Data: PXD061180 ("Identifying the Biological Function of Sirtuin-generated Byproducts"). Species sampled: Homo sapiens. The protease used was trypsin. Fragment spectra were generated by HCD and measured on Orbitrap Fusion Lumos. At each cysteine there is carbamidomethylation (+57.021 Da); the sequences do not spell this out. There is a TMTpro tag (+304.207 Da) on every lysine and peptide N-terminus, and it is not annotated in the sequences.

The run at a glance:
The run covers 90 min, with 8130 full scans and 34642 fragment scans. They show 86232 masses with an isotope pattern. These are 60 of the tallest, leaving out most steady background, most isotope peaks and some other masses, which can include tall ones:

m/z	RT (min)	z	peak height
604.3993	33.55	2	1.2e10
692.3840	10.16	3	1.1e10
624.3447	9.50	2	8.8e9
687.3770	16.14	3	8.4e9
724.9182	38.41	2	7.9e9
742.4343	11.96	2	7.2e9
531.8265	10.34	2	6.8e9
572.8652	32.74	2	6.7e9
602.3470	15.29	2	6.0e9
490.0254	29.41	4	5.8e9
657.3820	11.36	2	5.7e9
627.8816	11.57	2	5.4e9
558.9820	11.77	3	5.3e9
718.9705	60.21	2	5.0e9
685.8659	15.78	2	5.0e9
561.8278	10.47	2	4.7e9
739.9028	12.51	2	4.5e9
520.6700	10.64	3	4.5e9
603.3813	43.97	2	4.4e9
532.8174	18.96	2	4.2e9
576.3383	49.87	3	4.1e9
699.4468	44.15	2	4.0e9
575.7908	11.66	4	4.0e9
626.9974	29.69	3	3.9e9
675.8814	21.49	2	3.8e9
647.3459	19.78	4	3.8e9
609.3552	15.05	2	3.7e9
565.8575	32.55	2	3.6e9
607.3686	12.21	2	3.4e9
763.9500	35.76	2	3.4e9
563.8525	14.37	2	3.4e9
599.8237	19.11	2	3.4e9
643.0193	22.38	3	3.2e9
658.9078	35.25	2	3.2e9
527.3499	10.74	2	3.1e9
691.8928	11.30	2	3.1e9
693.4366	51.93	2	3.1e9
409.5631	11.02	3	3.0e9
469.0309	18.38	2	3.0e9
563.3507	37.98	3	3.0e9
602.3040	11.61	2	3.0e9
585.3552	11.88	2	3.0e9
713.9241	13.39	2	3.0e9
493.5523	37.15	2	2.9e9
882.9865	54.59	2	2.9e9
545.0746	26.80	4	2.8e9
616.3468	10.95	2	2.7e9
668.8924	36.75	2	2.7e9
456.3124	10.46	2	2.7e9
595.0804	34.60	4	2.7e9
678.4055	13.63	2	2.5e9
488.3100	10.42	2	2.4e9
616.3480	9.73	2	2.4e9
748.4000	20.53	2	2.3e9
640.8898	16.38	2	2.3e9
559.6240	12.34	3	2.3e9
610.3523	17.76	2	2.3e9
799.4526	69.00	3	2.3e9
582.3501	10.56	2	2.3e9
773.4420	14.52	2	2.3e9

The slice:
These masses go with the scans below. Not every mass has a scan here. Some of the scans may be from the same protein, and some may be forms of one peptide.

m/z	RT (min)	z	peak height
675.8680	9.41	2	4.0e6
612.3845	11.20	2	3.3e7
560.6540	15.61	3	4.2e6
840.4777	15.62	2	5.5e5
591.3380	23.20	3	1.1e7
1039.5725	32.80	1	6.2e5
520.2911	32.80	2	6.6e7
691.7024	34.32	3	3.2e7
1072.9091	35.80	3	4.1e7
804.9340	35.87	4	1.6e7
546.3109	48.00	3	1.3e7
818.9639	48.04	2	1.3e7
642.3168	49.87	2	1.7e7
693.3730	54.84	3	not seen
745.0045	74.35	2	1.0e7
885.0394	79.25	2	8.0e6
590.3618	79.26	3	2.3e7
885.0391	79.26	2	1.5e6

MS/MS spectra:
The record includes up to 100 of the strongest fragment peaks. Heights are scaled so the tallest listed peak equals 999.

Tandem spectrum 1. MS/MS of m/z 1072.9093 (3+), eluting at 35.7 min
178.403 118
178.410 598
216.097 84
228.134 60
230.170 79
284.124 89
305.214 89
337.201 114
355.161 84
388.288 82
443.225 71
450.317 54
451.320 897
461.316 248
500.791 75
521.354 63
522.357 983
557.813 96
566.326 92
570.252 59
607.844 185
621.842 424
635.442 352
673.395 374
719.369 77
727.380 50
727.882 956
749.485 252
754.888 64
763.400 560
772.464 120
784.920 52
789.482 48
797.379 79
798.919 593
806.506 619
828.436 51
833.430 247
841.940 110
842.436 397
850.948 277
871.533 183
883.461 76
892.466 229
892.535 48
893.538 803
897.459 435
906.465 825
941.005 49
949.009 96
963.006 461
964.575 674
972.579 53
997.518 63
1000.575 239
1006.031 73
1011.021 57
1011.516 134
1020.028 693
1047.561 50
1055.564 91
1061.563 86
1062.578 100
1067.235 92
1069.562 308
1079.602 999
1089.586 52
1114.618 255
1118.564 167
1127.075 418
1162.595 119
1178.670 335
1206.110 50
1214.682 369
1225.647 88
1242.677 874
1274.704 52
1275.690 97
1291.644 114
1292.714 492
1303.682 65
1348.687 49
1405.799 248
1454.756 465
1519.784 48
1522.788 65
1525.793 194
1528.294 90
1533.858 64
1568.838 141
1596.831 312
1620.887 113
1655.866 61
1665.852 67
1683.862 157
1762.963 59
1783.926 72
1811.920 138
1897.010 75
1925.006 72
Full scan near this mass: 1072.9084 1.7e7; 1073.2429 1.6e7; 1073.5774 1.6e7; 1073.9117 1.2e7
Peak assignments:
451.32  y1 +K
522.36  y2 +A
635.44  y3 +L
749.49  y4 +N
806.51  y5 +G
893.54  y6 +S
964.58  y7 +A
1079.60  y8 +D
1178.67  y9 +V
1292.71  y10 +N
1405.80  y11 +L
1533.86  y12 +Q
1620.89  y13 +S
1762.96  y15 +AA
461.32  b1 +R
673.40  b3 +PD
337.20  b3 2+
772.46  b4 +V
871.53  b5 +V
1000.58  b6 +E
500.79  b6 2+
1114.62  b7 +N
557.81  b7 2+
1242.68  b8 +Q
621.84  b8 2+
1454.76  b10 +PD
727.88  b10 2+
1525.79  b11 +A
763.40  b11 2+
1596.83  b12 +A
798.92  b12 2+
1683.86  b13 +S
842.44  b13 2+
1811.92  b14 +Q
906.47  b14 2+
1925.01  b15 +L
963.01  b15 2+
1020.03  b16 2+ +N
1069.56  b17 2+ +V
1127.08  b18 2+ +D
1162.60  b19 2+ +A
1206.11  b20 2+ +S
1291.64  b22 2+ +GN
789.48  y5-NH3
1062.58  y8-NH3
1274.70  y10-H2O
1275.69  y10-NH3
1225.65  b8-NH3
719.37  b10-NH3 2+
754.89  b11-NH3 2+
1665.85  b13-H2O
833.43  b13-H2O 2+
897.46  b14-H2O 2+
1011.02  b16-H2O 2+
1011.52  b16-NH3 2+
1118.56  b18-NH3 2+
972.58  a6
1214.68  a8
1568.84  a12
1655.87  a13
1783.93  a14
1897.01  a15
1067.24  precursor-NH3 3+
216.10  int(SQ)
228.13  int(LN)
284.12  int(PDA)
355.16  int(PDAA)
443.23  int(SQLN)
570.25  int(PDAASQ)
305.21  whole tag
Likeliest peptide: RPDVVENQPDAASQLNVDASGNLAK
Assignment confidence: very high
Protein: Methionine adenosyltransferase 2 subunit beta (MAT2B, Q9NZL9)

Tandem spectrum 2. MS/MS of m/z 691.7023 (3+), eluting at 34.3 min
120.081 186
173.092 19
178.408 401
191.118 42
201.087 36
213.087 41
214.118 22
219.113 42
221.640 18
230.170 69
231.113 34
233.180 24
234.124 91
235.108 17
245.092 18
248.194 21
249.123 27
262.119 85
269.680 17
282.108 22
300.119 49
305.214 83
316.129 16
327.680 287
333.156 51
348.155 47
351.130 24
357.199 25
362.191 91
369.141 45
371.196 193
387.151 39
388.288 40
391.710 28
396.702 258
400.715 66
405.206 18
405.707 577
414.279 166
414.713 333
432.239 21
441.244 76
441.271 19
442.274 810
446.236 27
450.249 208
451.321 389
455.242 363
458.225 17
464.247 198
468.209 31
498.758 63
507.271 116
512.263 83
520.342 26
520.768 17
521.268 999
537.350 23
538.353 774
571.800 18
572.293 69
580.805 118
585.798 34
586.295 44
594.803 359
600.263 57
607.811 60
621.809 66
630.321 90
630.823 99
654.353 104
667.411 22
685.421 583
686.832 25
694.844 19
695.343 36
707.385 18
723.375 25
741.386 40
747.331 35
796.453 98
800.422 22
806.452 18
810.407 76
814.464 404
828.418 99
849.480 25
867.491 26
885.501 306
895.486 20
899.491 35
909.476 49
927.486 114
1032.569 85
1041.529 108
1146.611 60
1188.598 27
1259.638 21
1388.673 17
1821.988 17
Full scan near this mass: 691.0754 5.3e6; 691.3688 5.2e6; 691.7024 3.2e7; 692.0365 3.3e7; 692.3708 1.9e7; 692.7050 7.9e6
Peak assignments:
451.32  y1 +K
538.35  y2 +S
269.68  y2 2+
685.42  y3 +F
814.46  y4 +E
885.50  y5 +A
1032.57  y6 +F
1146.61  y7 +N
442.27  b1 +H
221.64  b1 2+
654.35  b3 +PD
327.68  b3 2+
741.39  b4 +S
371.20  b4 2+
828.42  b5 +S
414.71  b5 2+
927.49  b6 +V
464.25  b6 2+
1041.53  b7 +N
521.27  b7 2+
1188.60  b8 +F
594.80  b8 2+
1259.64  b9 +A
630.32  b9 2+
1388.67  b10 +E
694.84  b10 2+
520.34  y2-H2O
667.41  y3-H2O
796.45  y4-H2O
867.49  y5-H2O
723.38  b4-H2O
362.19  b4-H2O 2+
810.41  b5-H2O
405.71  b5-H2O 2+
909.48  b6-H2O
455.24  b6-H2O 2+
512.26  b7-H2O 2+
585.80  b8-H2O 2+
586.30  b8-NH3 2+
621.81  b9-NH3 2+
414.28  a1
800.42  a5
899.49  a6
173.09  int(AE-CO)
191.12  int(FA-CO)
201.09  int(AE)
213.09  int(PD)
214.12  int(VN)
219.11  int(FA)
234.12  int(NF-CO)
235.11  int(FS)
262.12  int(NF)
282.11  int(PDS-H2O)
300.12  int(PDS)
333.16  int(NFA)
348.16  int(FAE)
387.15  int(PDSS)
600.26  int(PDSSVN)
120.08  immonium F
305.21  whole tag
630.82  b9 2+ isotope
Likeliest peptide: HPDSSVNFAEFSK
Assignment confidence: very high
Protein: High mobility group protein B2 (HMGB2, P26583)

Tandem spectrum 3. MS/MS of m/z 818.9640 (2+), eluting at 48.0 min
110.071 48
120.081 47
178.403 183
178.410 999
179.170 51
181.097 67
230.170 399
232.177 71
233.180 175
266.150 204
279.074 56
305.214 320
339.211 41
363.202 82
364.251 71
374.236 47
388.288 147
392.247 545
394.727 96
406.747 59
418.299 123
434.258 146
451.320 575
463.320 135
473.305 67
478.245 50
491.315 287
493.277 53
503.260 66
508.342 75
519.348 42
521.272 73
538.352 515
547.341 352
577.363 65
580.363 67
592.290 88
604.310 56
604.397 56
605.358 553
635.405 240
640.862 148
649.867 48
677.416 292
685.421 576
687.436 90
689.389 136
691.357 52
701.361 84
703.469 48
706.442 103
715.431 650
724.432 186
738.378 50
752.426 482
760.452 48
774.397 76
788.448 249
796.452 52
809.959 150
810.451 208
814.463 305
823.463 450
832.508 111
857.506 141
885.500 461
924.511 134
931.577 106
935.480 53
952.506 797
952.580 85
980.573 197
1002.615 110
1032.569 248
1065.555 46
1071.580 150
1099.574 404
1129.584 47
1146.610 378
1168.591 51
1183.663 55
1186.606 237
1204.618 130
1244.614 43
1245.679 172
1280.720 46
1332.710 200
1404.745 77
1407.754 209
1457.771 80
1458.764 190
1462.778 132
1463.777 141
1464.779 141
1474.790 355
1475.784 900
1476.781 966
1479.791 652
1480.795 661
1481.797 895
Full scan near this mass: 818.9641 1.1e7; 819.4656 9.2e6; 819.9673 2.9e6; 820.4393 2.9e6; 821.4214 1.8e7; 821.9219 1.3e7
Compared with scan 2, this peptide measures about 436.17 Da lighter. Recurring here: scan 2's y1, y2, y3, y4, y5, y6 and y7. Moved by the same mass: that scan's b5 to 392.25 (b1 here), b6 to 491.32 (b2 here), b7 to 605.36 (b3 here), b8 to 752.43 (b4 here), b9 to 823.46 (b5 here).
Peak assignments:
451.32  y1 +K
538.35  y2 +S
685.42  y3 +F
814.46  y4 +E
885.50  y5 +A
1032.57  y6 +F
1146.61  y7 +N
1245.68  y8 +V
392.25  b1 +S
491.32  b2 +V
605.36  b3 +N
752.43  b4 +F
823.46  b5 +A
952.51  b6 +E
1099.57  b7 +F
1186.61  b8 +S
796.45  y4-H2O
1129.58  y7-NH3
473.31  b2-H2O
935.48  b6-NH3
1168.59  b8-H2O
364.25  a1
463.32  a2
577.36  a3
724.43  a4
924.51  a6
1071.58  a7
809.96  precursor-H2O 2+
810.45  precursor-NH3 2+
120.08  immonium F
305.21  whole tag
Likeliest peptide: SVNFAEFSK
Assignment confidence: very high
Protein: High mobility group protein B2 (HMGB2, P26583)

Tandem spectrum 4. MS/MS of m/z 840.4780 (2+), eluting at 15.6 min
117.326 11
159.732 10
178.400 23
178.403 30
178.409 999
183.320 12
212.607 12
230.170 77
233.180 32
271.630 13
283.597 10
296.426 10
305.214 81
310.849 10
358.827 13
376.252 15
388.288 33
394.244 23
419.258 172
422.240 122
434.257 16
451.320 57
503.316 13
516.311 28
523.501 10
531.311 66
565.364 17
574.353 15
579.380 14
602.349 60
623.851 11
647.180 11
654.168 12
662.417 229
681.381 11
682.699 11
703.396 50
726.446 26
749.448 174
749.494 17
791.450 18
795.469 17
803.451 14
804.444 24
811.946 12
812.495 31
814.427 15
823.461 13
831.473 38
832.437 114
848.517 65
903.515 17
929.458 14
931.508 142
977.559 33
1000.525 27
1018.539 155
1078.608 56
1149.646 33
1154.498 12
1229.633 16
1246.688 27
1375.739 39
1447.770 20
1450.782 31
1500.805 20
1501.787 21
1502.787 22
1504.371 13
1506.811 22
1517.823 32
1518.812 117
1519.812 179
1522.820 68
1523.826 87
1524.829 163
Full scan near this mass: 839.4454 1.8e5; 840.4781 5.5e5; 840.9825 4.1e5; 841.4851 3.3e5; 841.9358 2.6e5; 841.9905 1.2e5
Peak assignments:
451.32  y1 +K
565.36  y2 +N
662.42  y3 +P
749.45  y4 +S
848.52  y5 +V
977.56  y6 +E
1078.61  y7 +T
1149.65  y8 +A
531.31  b2 +PE
602.35  b3 +A
703.40  b4 +T
832.44  b5 +E
931.51  b6 +V
1018.54  b7 +S
1229.63  b9 +PN
814.43  b5-H2O
1000.53  b7-H2O
503.32  a2
574.35  a3
804.44  a5
903.52  a6
831.47  precursor-H2O 2+
305.21  whole tag
Likeliest peptide: PEATEVSPNK
Assignment confidence: very high
Protein: Basal cell adhesion molecule (BCAM, P50895)

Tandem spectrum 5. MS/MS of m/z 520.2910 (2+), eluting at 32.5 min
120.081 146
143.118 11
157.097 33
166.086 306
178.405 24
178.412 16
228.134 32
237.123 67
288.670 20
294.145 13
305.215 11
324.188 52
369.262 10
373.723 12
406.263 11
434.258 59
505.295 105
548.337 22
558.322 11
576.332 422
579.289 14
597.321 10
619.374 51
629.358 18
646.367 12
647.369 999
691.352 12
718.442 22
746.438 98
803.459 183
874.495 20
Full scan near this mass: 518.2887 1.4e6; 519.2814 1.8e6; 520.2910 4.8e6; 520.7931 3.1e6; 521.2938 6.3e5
Peak assignments:
166.09  y1 +F
237.12  y2 +A
294.15  y3 +G
434.26  b1 +E
505.30  b2 +A
576.33  b3 +A
647.37  b4 +A
746.44  b5 +V
803.46  b6 +G
874.50  b7 +A
558.32  b3-H2O
629.36  b4-H2O
406.26  a1
548.34  a3
619.37  a4
718.44  a5
157.10  int(VG)
228.13  int(AVG)
120.08  immonium F
305.22  whole tag
Likeliest peptide: EAAAVGAF
Assignment confidence: very high
Protein: Methionine adenosyltransferase 2 subunit beta (MAT2B, Q9NZL9)

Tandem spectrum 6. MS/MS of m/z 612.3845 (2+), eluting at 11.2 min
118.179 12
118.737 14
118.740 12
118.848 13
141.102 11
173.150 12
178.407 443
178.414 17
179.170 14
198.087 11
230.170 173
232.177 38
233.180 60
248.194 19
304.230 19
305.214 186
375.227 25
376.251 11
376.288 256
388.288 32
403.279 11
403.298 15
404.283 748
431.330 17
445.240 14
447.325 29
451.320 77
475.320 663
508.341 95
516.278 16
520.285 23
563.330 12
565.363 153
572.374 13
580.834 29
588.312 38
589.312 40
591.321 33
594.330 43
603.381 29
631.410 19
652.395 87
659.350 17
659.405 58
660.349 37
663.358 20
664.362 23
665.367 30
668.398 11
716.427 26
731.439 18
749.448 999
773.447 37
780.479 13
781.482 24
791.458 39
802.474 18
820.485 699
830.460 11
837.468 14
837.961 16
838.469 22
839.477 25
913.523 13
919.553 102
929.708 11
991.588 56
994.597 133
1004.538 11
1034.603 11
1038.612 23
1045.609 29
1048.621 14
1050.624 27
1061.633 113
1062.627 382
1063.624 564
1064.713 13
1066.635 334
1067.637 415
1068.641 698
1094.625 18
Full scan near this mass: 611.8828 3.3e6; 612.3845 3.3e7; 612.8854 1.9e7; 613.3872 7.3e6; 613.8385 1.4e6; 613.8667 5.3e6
Peak assignments:
451.32  y1 +K
508.34  y2 +G
565.36  y3 +G
652.40  y4 +S
749.45  y5 +P
375.23  y5 2+
820.49  y6 +A
404.28  b1 +V
475.32  b2 +A
572.37  b3 +P
659.41  b4 +S
716.43  b5 +G
773.45  b6 +G
731.44  y5-H2O
802.47  y6-H2O
376.29  a1
447.33  a2
631.41  a4
603.38  precursor-H2O 2+
305.21  whole tag
Likeliest peptide: VAPSGGK
Assignment confidence: very high
Protein: Methylthioribose-1-phosphate isomerase (MRI1, Q9BV20)

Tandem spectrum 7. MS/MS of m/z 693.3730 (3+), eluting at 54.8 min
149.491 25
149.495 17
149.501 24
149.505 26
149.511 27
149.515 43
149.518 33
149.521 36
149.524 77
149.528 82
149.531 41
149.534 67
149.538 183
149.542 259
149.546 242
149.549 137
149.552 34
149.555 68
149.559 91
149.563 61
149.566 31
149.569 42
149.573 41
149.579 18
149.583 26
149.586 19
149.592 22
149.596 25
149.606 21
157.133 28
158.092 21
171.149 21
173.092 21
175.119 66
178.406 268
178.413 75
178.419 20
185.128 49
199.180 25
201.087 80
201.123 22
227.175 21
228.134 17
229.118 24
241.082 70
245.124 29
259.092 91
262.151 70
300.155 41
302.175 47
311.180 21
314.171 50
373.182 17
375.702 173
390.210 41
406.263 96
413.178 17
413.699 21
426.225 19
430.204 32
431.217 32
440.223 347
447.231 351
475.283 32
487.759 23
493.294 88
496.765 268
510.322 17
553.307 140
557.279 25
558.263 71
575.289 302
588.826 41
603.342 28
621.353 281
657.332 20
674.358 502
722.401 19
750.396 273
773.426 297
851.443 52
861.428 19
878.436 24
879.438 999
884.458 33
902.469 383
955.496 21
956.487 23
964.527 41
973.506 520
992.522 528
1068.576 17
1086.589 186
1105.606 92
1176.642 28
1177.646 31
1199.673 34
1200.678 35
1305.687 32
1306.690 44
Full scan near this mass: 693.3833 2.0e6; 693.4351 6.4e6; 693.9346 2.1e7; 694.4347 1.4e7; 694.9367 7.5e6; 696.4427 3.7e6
Peak assignments:
175.12  y1 +R
262.15  y2 +S
390.21  y3 +Q
447.23  y4 +G
575.29  y5 +Q
674.36  y6 +V
773.43  y7 +V
902.47  y8 +E
973.51  y9 +A
1086.59  y10 +L
1199.67  y11 +L
406.26  b1 +T
493.29  b2 +S
621.35  b3 +Q
750.40  b4 +E
879.44  b5 +E
992.52  b6 +L
1105.61  b7 +L
1176.64  b8 +A
1305.69  b9 +E
158.09  y1-NH3
245.12  y2-NH3
373.18  y3-NH3
430.20  y4-NH3
557.28  y5-H2O
558.26  y5-NH3
657.33  y6-NH3
884.46  y8-H2O
955.50  y9-H2O
956.49  y9-NH3
1068.58  y10-H2O
475.28  b2-H2O
603.34  b3-H2O
861.43  b5-H2O
722.40  a4
851.44  a5
964.53  a6
157.13  int(LA-CO)
173.09  int(AE-CO)
185.13  int(LA)
199.18  int(LL-CO)
201.09  int(AE)
201.12  int(EV-CO)
227.18  int(LL)
228.13  int(VQ)
229.12  int(EV)
241.08  int(EE-H2O)
259.09  int(EE)
300.16  int(AEV)
314.17  int(LAE)
1177.65  b8 isotope
1200.68  y11 isotope
1306.69  b9 isotope
Likeliest peptide: TSQEELLAEVVQGQSR
Assignment confidence: very high
Protein: Zinc finger CCCH domain-containing protein 14 (ZC3H14, Q6PJT7)

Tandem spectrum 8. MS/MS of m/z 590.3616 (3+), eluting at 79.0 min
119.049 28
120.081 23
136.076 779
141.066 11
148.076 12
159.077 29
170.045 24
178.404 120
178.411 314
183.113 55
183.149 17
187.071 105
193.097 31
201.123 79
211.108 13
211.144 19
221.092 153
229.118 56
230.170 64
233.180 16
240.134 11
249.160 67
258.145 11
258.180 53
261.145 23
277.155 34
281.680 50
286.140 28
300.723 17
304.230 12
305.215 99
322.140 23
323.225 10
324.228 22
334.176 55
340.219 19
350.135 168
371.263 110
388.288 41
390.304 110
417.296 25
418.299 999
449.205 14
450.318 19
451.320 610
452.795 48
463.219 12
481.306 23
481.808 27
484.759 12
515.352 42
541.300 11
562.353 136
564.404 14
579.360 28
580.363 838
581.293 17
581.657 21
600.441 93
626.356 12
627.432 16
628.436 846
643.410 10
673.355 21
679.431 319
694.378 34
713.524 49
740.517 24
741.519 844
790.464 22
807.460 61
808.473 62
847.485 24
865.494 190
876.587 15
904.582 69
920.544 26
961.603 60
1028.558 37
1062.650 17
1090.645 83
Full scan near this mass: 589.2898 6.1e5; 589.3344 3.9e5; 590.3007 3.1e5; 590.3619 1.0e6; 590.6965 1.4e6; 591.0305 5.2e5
Peak assignments:
451.32  y1 +K
580.36  y2 +E
679.43  y3 +V
340.22  y3 2+
808.47  y4 +E
865.49  y5 +G
1028.56  y6 +Y
418.30  b1 +I
515.35  b2 +P
628.44  b3 +I
741.52  b4 +L
904.58  b5 +Y
961.60  b6 +G
1090.65  b7 +E
562.35  y2-H2O
281.68  y2-H2O 2+
790.46  y4-H2O
847.49  y5-H2O
390.30  a1
600.44  a3
713.52  a4
876.59  a5
1062.65  a7
159.08  int(GE-CO)
183.15  int(PI-CO)
187.07  int(GE)
193.10  int(YG-CO)
201.12  int(EV-CO)
211.11  int(EV-H2O)
211.14  int(PI)
221.09  int(YG)
229.12  int(EV)
249.16  int(LY-CO)
277.16  int(LY)
286.14  int(GEV)
324.23  int(PIL)
334.18  int(LYG)
350.14  int(YGE)
449.21  int(YGEV)
463.22  int(LYGE)
673.36  int(PILYGE)
136.08  immonium Y
305.22  whole tag
Likeliest peptide: IPILYGEVEK
Assignment confidence: very high
Protein: Methionine adenosyltransferase 2 subunit beta (MAT2B, Q9NZL9)

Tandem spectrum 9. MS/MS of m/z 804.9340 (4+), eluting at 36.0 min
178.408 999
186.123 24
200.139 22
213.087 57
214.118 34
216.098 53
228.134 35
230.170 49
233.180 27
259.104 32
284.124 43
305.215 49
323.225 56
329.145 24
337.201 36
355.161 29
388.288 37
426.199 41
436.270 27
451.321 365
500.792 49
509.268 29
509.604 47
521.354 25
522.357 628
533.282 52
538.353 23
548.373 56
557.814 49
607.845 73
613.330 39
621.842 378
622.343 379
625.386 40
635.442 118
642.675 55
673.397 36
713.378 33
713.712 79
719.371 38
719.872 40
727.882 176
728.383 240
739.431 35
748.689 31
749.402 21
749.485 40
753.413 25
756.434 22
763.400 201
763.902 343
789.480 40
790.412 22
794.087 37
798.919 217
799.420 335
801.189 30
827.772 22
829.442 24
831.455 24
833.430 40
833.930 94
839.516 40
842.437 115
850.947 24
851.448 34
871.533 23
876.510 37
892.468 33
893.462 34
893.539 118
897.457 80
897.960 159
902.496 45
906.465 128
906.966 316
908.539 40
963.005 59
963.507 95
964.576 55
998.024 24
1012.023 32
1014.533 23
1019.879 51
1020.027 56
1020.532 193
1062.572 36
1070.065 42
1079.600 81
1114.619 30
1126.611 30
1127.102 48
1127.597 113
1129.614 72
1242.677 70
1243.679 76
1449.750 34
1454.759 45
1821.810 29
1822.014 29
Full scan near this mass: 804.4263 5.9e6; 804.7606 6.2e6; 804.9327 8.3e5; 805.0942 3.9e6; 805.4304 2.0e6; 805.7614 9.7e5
Same neutral mass as scan 1, in a different charge state and at about the same time. The peaks in common include scan 1's b16 2+, y1, y2, y3, y4, y6, y7 and y8.
Peak assignments:
451.32  y1 +K
522.36  y2 +A
635.44  y3 +L
749.49  y4 +N
893.54  y6 +SG
964.58  y7 +A
1079.60  y8 +D
673.40  b3 +RPD
337.20  b3 2+
871.53  b5 +VV
436.27  b5 2+
500.79  b6 2+ +E
1114.62  b7 +N
557.81  b7 2+
1242.68  b8 +Q
621.84  b8 2+
1454.76  b10 +PD
727.88  b10 2+
763.40  b11 2+ +A
798.92  b12 2+ +A
842.44  b13 2+ +S
906.47  b14 2+ +Q
963.01  b15 2+ +L
1020.03  b16 2+ +N
789.48  y5-NH3
876.51  y6-NH3
1062.57  y8-NH3
613.33  b8-NH3 2+
719.37  b10-NH3 2+
790.41  b12-NH3 2+
833.43  b13-H2O 2+
833.93  b13-NH3 2+
897.46  b14-H2O 2+
897.96  b14-NH3 2+
186.12  int(NV-CO)
200.14  int(LN-CO)
213.09  int(PD)
214.12  int(NV)
216.10  int(SQ)
228.13  int(LN)
259.10  int(SGN)
284.12  int(PDA)
329.15  int(NVD)
355.16  int(PDAA)
305.22  whole tag
622.34  b8 2+ isotope
719.87  b10-NH3 2+ isotope
728.38  b10 2+ isotope
763.90  b11 2+ isotope
799.42  b12 2+ isotope
963.51  b15 2+ isotope
1243.68  b8 isotope
Likeliest peptide: RPDVVENQPDAASQLNVDASGNLAK
Assignment confidence: very high
Protein: Methionine adenosyltransferase 2 subunit beta (MAT2B, Q9NZL9)

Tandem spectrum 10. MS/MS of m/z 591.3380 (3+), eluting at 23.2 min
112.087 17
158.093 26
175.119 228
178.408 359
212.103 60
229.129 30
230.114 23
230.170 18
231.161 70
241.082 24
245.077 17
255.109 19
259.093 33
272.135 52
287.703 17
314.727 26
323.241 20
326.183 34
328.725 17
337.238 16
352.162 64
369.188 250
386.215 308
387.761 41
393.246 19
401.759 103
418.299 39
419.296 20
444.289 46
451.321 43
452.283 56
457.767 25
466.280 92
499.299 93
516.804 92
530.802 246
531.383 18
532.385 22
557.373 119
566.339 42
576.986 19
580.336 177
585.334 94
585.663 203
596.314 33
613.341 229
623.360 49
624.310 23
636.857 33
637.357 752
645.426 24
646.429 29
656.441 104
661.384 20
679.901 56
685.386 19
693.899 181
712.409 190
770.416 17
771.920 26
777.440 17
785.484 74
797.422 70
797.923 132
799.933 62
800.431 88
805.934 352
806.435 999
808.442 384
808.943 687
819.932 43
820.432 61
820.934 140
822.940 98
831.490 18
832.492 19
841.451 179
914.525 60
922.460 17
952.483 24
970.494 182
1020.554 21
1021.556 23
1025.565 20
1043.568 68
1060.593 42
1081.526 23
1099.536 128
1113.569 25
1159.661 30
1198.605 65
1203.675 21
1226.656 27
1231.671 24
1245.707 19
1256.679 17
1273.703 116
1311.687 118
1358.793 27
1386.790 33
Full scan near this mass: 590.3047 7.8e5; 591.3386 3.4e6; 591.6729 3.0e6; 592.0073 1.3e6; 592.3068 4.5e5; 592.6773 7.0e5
Peak assignments:
175.12  y1 +R
386.22  y3 +PN
499.30  y4 +I
613.34  y5 +N
712.41  y6 +V
841.45  y7 +E
970.49  y8 +E
1099.54  y9 +E
1198.61  y10 +V
1311.69  y11 +L
231.16  b1 2+ +R
287.70  b2 2+ +L
337.24  b3 2+ +V
401.76  b4 2+ +E
466.28  b5 2+ +E
1060.59  b6 +E
530.80  b6 2+
1159.66  b7 +V
580.34  b7 2+
1273.70  b8 +N
637.36  b8 2+
1386.79  b9 +I
693.90  b9 2+
158.09  y1-NH3
272.14  y2-NH3
369.19  y3-NH3
596.31  y5-NH3
952.48  y8-H2O
1081.53  y9-H2O
557.37  b2-NH3
656.44  b3-NH3
328.73  b3-NH3 2+
785.48  b4-NH3
393.25  b4-NH3 2+
914.53  b5-NH3
457.77  b5-NH3 2+
1043.57  b6-NH3
1256.68  b8-NH3
685.39  b9-NH3 2+
1245.71  a8
1358.79  a9
585.33  precursor-H2O 3+
585.66  precursor-NH3 3+
212.10  int(PN)
241.08  int(EE-H2O)
259.09  int(EE)
112.09  immonium R-NH3
Likeliest peptide: RLVEEEVNIPNR
Assignment confidence: very high
Protein: Methionine adenosyltransferase 2 subunit beta (MAT2B, Q9NZL9)

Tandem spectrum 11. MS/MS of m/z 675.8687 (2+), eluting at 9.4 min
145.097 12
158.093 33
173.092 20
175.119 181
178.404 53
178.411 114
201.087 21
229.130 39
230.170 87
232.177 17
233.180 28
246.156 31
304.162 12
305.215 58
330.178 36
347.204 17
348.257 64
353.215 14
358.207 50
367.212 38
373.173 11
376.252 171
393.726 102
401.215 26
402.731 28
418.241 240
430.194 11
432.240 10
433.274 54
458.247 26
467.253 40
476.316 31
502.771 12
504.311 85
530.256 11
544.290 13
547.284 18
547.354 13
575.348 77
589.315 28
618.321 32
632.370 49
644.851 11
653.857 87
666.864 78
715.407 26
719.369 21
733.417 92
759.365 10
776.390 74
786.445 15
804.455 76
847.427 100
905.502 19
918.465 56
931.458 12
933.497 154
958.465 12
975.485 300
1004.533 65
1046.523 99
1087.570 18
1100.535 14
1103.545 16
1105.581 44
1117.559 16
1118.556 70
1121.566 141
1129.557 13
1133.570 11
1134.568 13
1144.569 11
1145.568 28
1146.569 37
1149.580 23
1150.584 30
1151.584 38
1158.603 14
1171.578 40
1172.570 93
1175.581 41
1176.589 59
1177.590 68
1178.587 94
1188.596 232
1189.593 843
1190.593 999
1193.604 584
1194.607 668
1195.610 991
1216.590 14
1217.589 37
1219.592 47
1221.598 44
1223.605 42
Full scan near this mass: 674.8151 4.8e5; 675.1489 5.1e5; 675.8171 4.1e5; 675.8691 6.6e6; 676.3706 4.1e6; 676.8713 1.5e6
Peak assignments:
175.12  y1 +R
246.16  y2 +A
347.20  y3 +T
418.24  y4 +A
547.28  y5 +E
618.32  y6 +A
719.37  y7 +T
776.39  y8 +G
847.43  y9 +A
918.47  y10 +A
975.49  y11 +G
376.25  b1 +A
433.27  b2 +G
504.31  b3 +A
575.35  b4 +A
632.37  b5 +G
733.42  b6 +T
804.46  b7 +A
933.50  b8 +E
1004.53  b9 +A
1105.58  b10 +T
158.09  y1-NH3
229.13  y2-NH3
330.18  y3-NH3
401.22  y4-NH3
530.26  y5-NH3
759.37  y8-NH3
958.47  y11-NH3
715.41  b6-H2O
786.45  b7-H2O
1087.57  b10-H2O
1158.60  b11-H2O
348.26  a1
476.32  a3
547.35  a4
905.50  a8
666.86  precursor-H2O 2+
373.17  int(TAEA)
305.22  whole tag
Likeliest peptide: AGAAGTAEATAR
Assignment confidence: very high
Protein: Basal cell adhesion molecule (BCAM, P50895)

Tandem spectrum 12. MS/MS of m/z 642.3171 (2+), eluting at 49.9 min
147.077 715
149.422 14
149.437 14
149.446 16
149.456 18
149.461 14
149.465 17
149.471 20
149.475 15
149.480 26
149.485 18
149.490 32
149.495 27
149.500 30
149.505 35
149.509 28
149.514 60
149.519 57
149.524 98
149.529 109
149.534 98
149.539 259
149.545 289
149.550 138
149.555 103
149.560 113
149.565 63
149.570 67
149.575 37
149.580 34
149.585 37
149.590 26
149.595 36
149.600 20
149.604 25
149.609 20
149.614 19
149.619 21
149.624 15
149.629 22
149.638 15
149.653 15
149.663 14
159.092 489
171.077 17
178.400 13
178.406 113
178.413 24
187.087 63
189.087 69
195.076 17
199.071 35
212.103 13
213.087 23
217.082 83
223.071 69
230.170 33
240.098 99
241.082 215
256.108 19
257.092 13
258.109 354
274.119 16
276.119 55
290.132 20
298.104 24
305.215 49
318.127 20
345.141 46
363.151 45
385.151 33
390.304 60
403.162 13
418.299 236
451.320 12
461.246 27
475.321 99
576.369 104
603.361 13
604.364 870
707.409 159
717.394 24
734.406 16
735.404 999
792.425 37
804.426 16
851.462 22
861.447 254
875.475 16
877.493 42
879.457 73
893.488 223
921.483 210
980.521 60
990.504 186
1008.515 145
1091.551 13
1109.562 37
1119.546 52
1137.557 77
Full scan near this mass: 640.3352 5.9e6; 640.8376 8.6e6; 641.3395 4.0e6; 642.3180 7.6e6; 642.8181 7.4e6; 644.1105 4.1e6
Peak assignments:
147.08  y1 +Q
276.12  y2 +E
363.15  y3 +S
418.30  b1 +L
475.32  b2 +G
604.36  b3 +E
735.40  b4 +M
921.48  b5 +W
1008.52  b6 +S
1137.56  b7 +E
258.11  y2-H2O
345.14  y3-H2O
717.39  b4-H2O
990.50  b6-H2O
1119.55  b7-H2O
390.30  a1
576.37  a3
707.41  a4
893.49  a5
980.52  a6
1109.56  a7
189.09  int(SE-CO)
199.07  int(SE-H2O)
217.08  int(SE)
256.11  int(WS-H2O)
274.12  int(WS)
290.13  int(MW-CO)
318.13  int(MW)
385.15  int(WSE-H2O)
403.16  int(WSE)
159.09  immonium W
305.22  whole tag
Likeliest peptide: LGEMWSEQ
Assignment confidence: very high
Protein: High mobility group protein B2 (HMGB2, P26583)

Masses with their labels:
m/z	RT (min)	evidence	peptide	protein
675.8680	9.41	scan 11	AGAAGTAEATAR	BCAM
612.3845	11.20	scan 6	VAPSGGK	MRI1
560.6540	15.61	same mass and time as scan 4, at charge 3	PEATEVSPNK	BCAM
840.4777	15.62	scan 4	PEATEVSPNK	BCAM
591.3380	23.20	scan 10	RLVEEEVNIPNR	MAT2B
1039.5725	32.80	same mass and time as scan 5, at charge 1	EAAAVGAF	MAT2B
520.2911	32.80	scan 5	EAAAVGAF	MAT2B
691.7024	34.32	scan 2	HPDSSVNFAEFSK	HMGB2
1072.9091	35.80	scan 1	RPDVVENQPDAASQLNVDASGNLAK	MAT2B
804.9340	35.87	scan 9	RPDVVENQPDAASQLNVDASGNLAK	MAT2B
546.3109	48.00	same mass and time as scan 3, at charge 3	SVNFAEFSK	HMGB2
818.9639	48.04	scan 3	SVNFAEFSK	HMGB2
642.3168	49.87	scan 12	LGEMWSEQ	HMGB2
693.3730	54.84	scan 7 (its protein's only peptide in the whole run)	TSQEELLAEVVQGQSR	ZC3H14 (rests on one peptide)
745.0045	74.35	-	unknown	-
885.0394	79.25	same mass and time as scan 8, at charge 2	IPILYGEVEK	MAT2B
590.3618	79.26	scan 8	IPILYGEVEK	MAT2B
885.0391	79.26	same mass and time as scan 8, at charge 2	IPILYGEVEK	MAT2B

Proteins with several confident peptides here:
- Scans 1, 5, 8, 9 and 10: 4 peptides of Methionine adenosyltransferase 2 subunit beta (MAT2B, Q9NZL9). These scans cover residues 18-29, 98-130 and 182-191 of its 334 residues.
- Scans 2, 3 and 12: 3 peptides of High mobility group protein B2 (HMGB2, P26583). These scans cover residues 31-43 and 129-136 of its 209 residues.
- Scans 4 and 11: 2 peptides of Basal cell adhesion molecule (BCAM, P50895). These scans cover residues 129-140 and 147-156 of its 628 residues.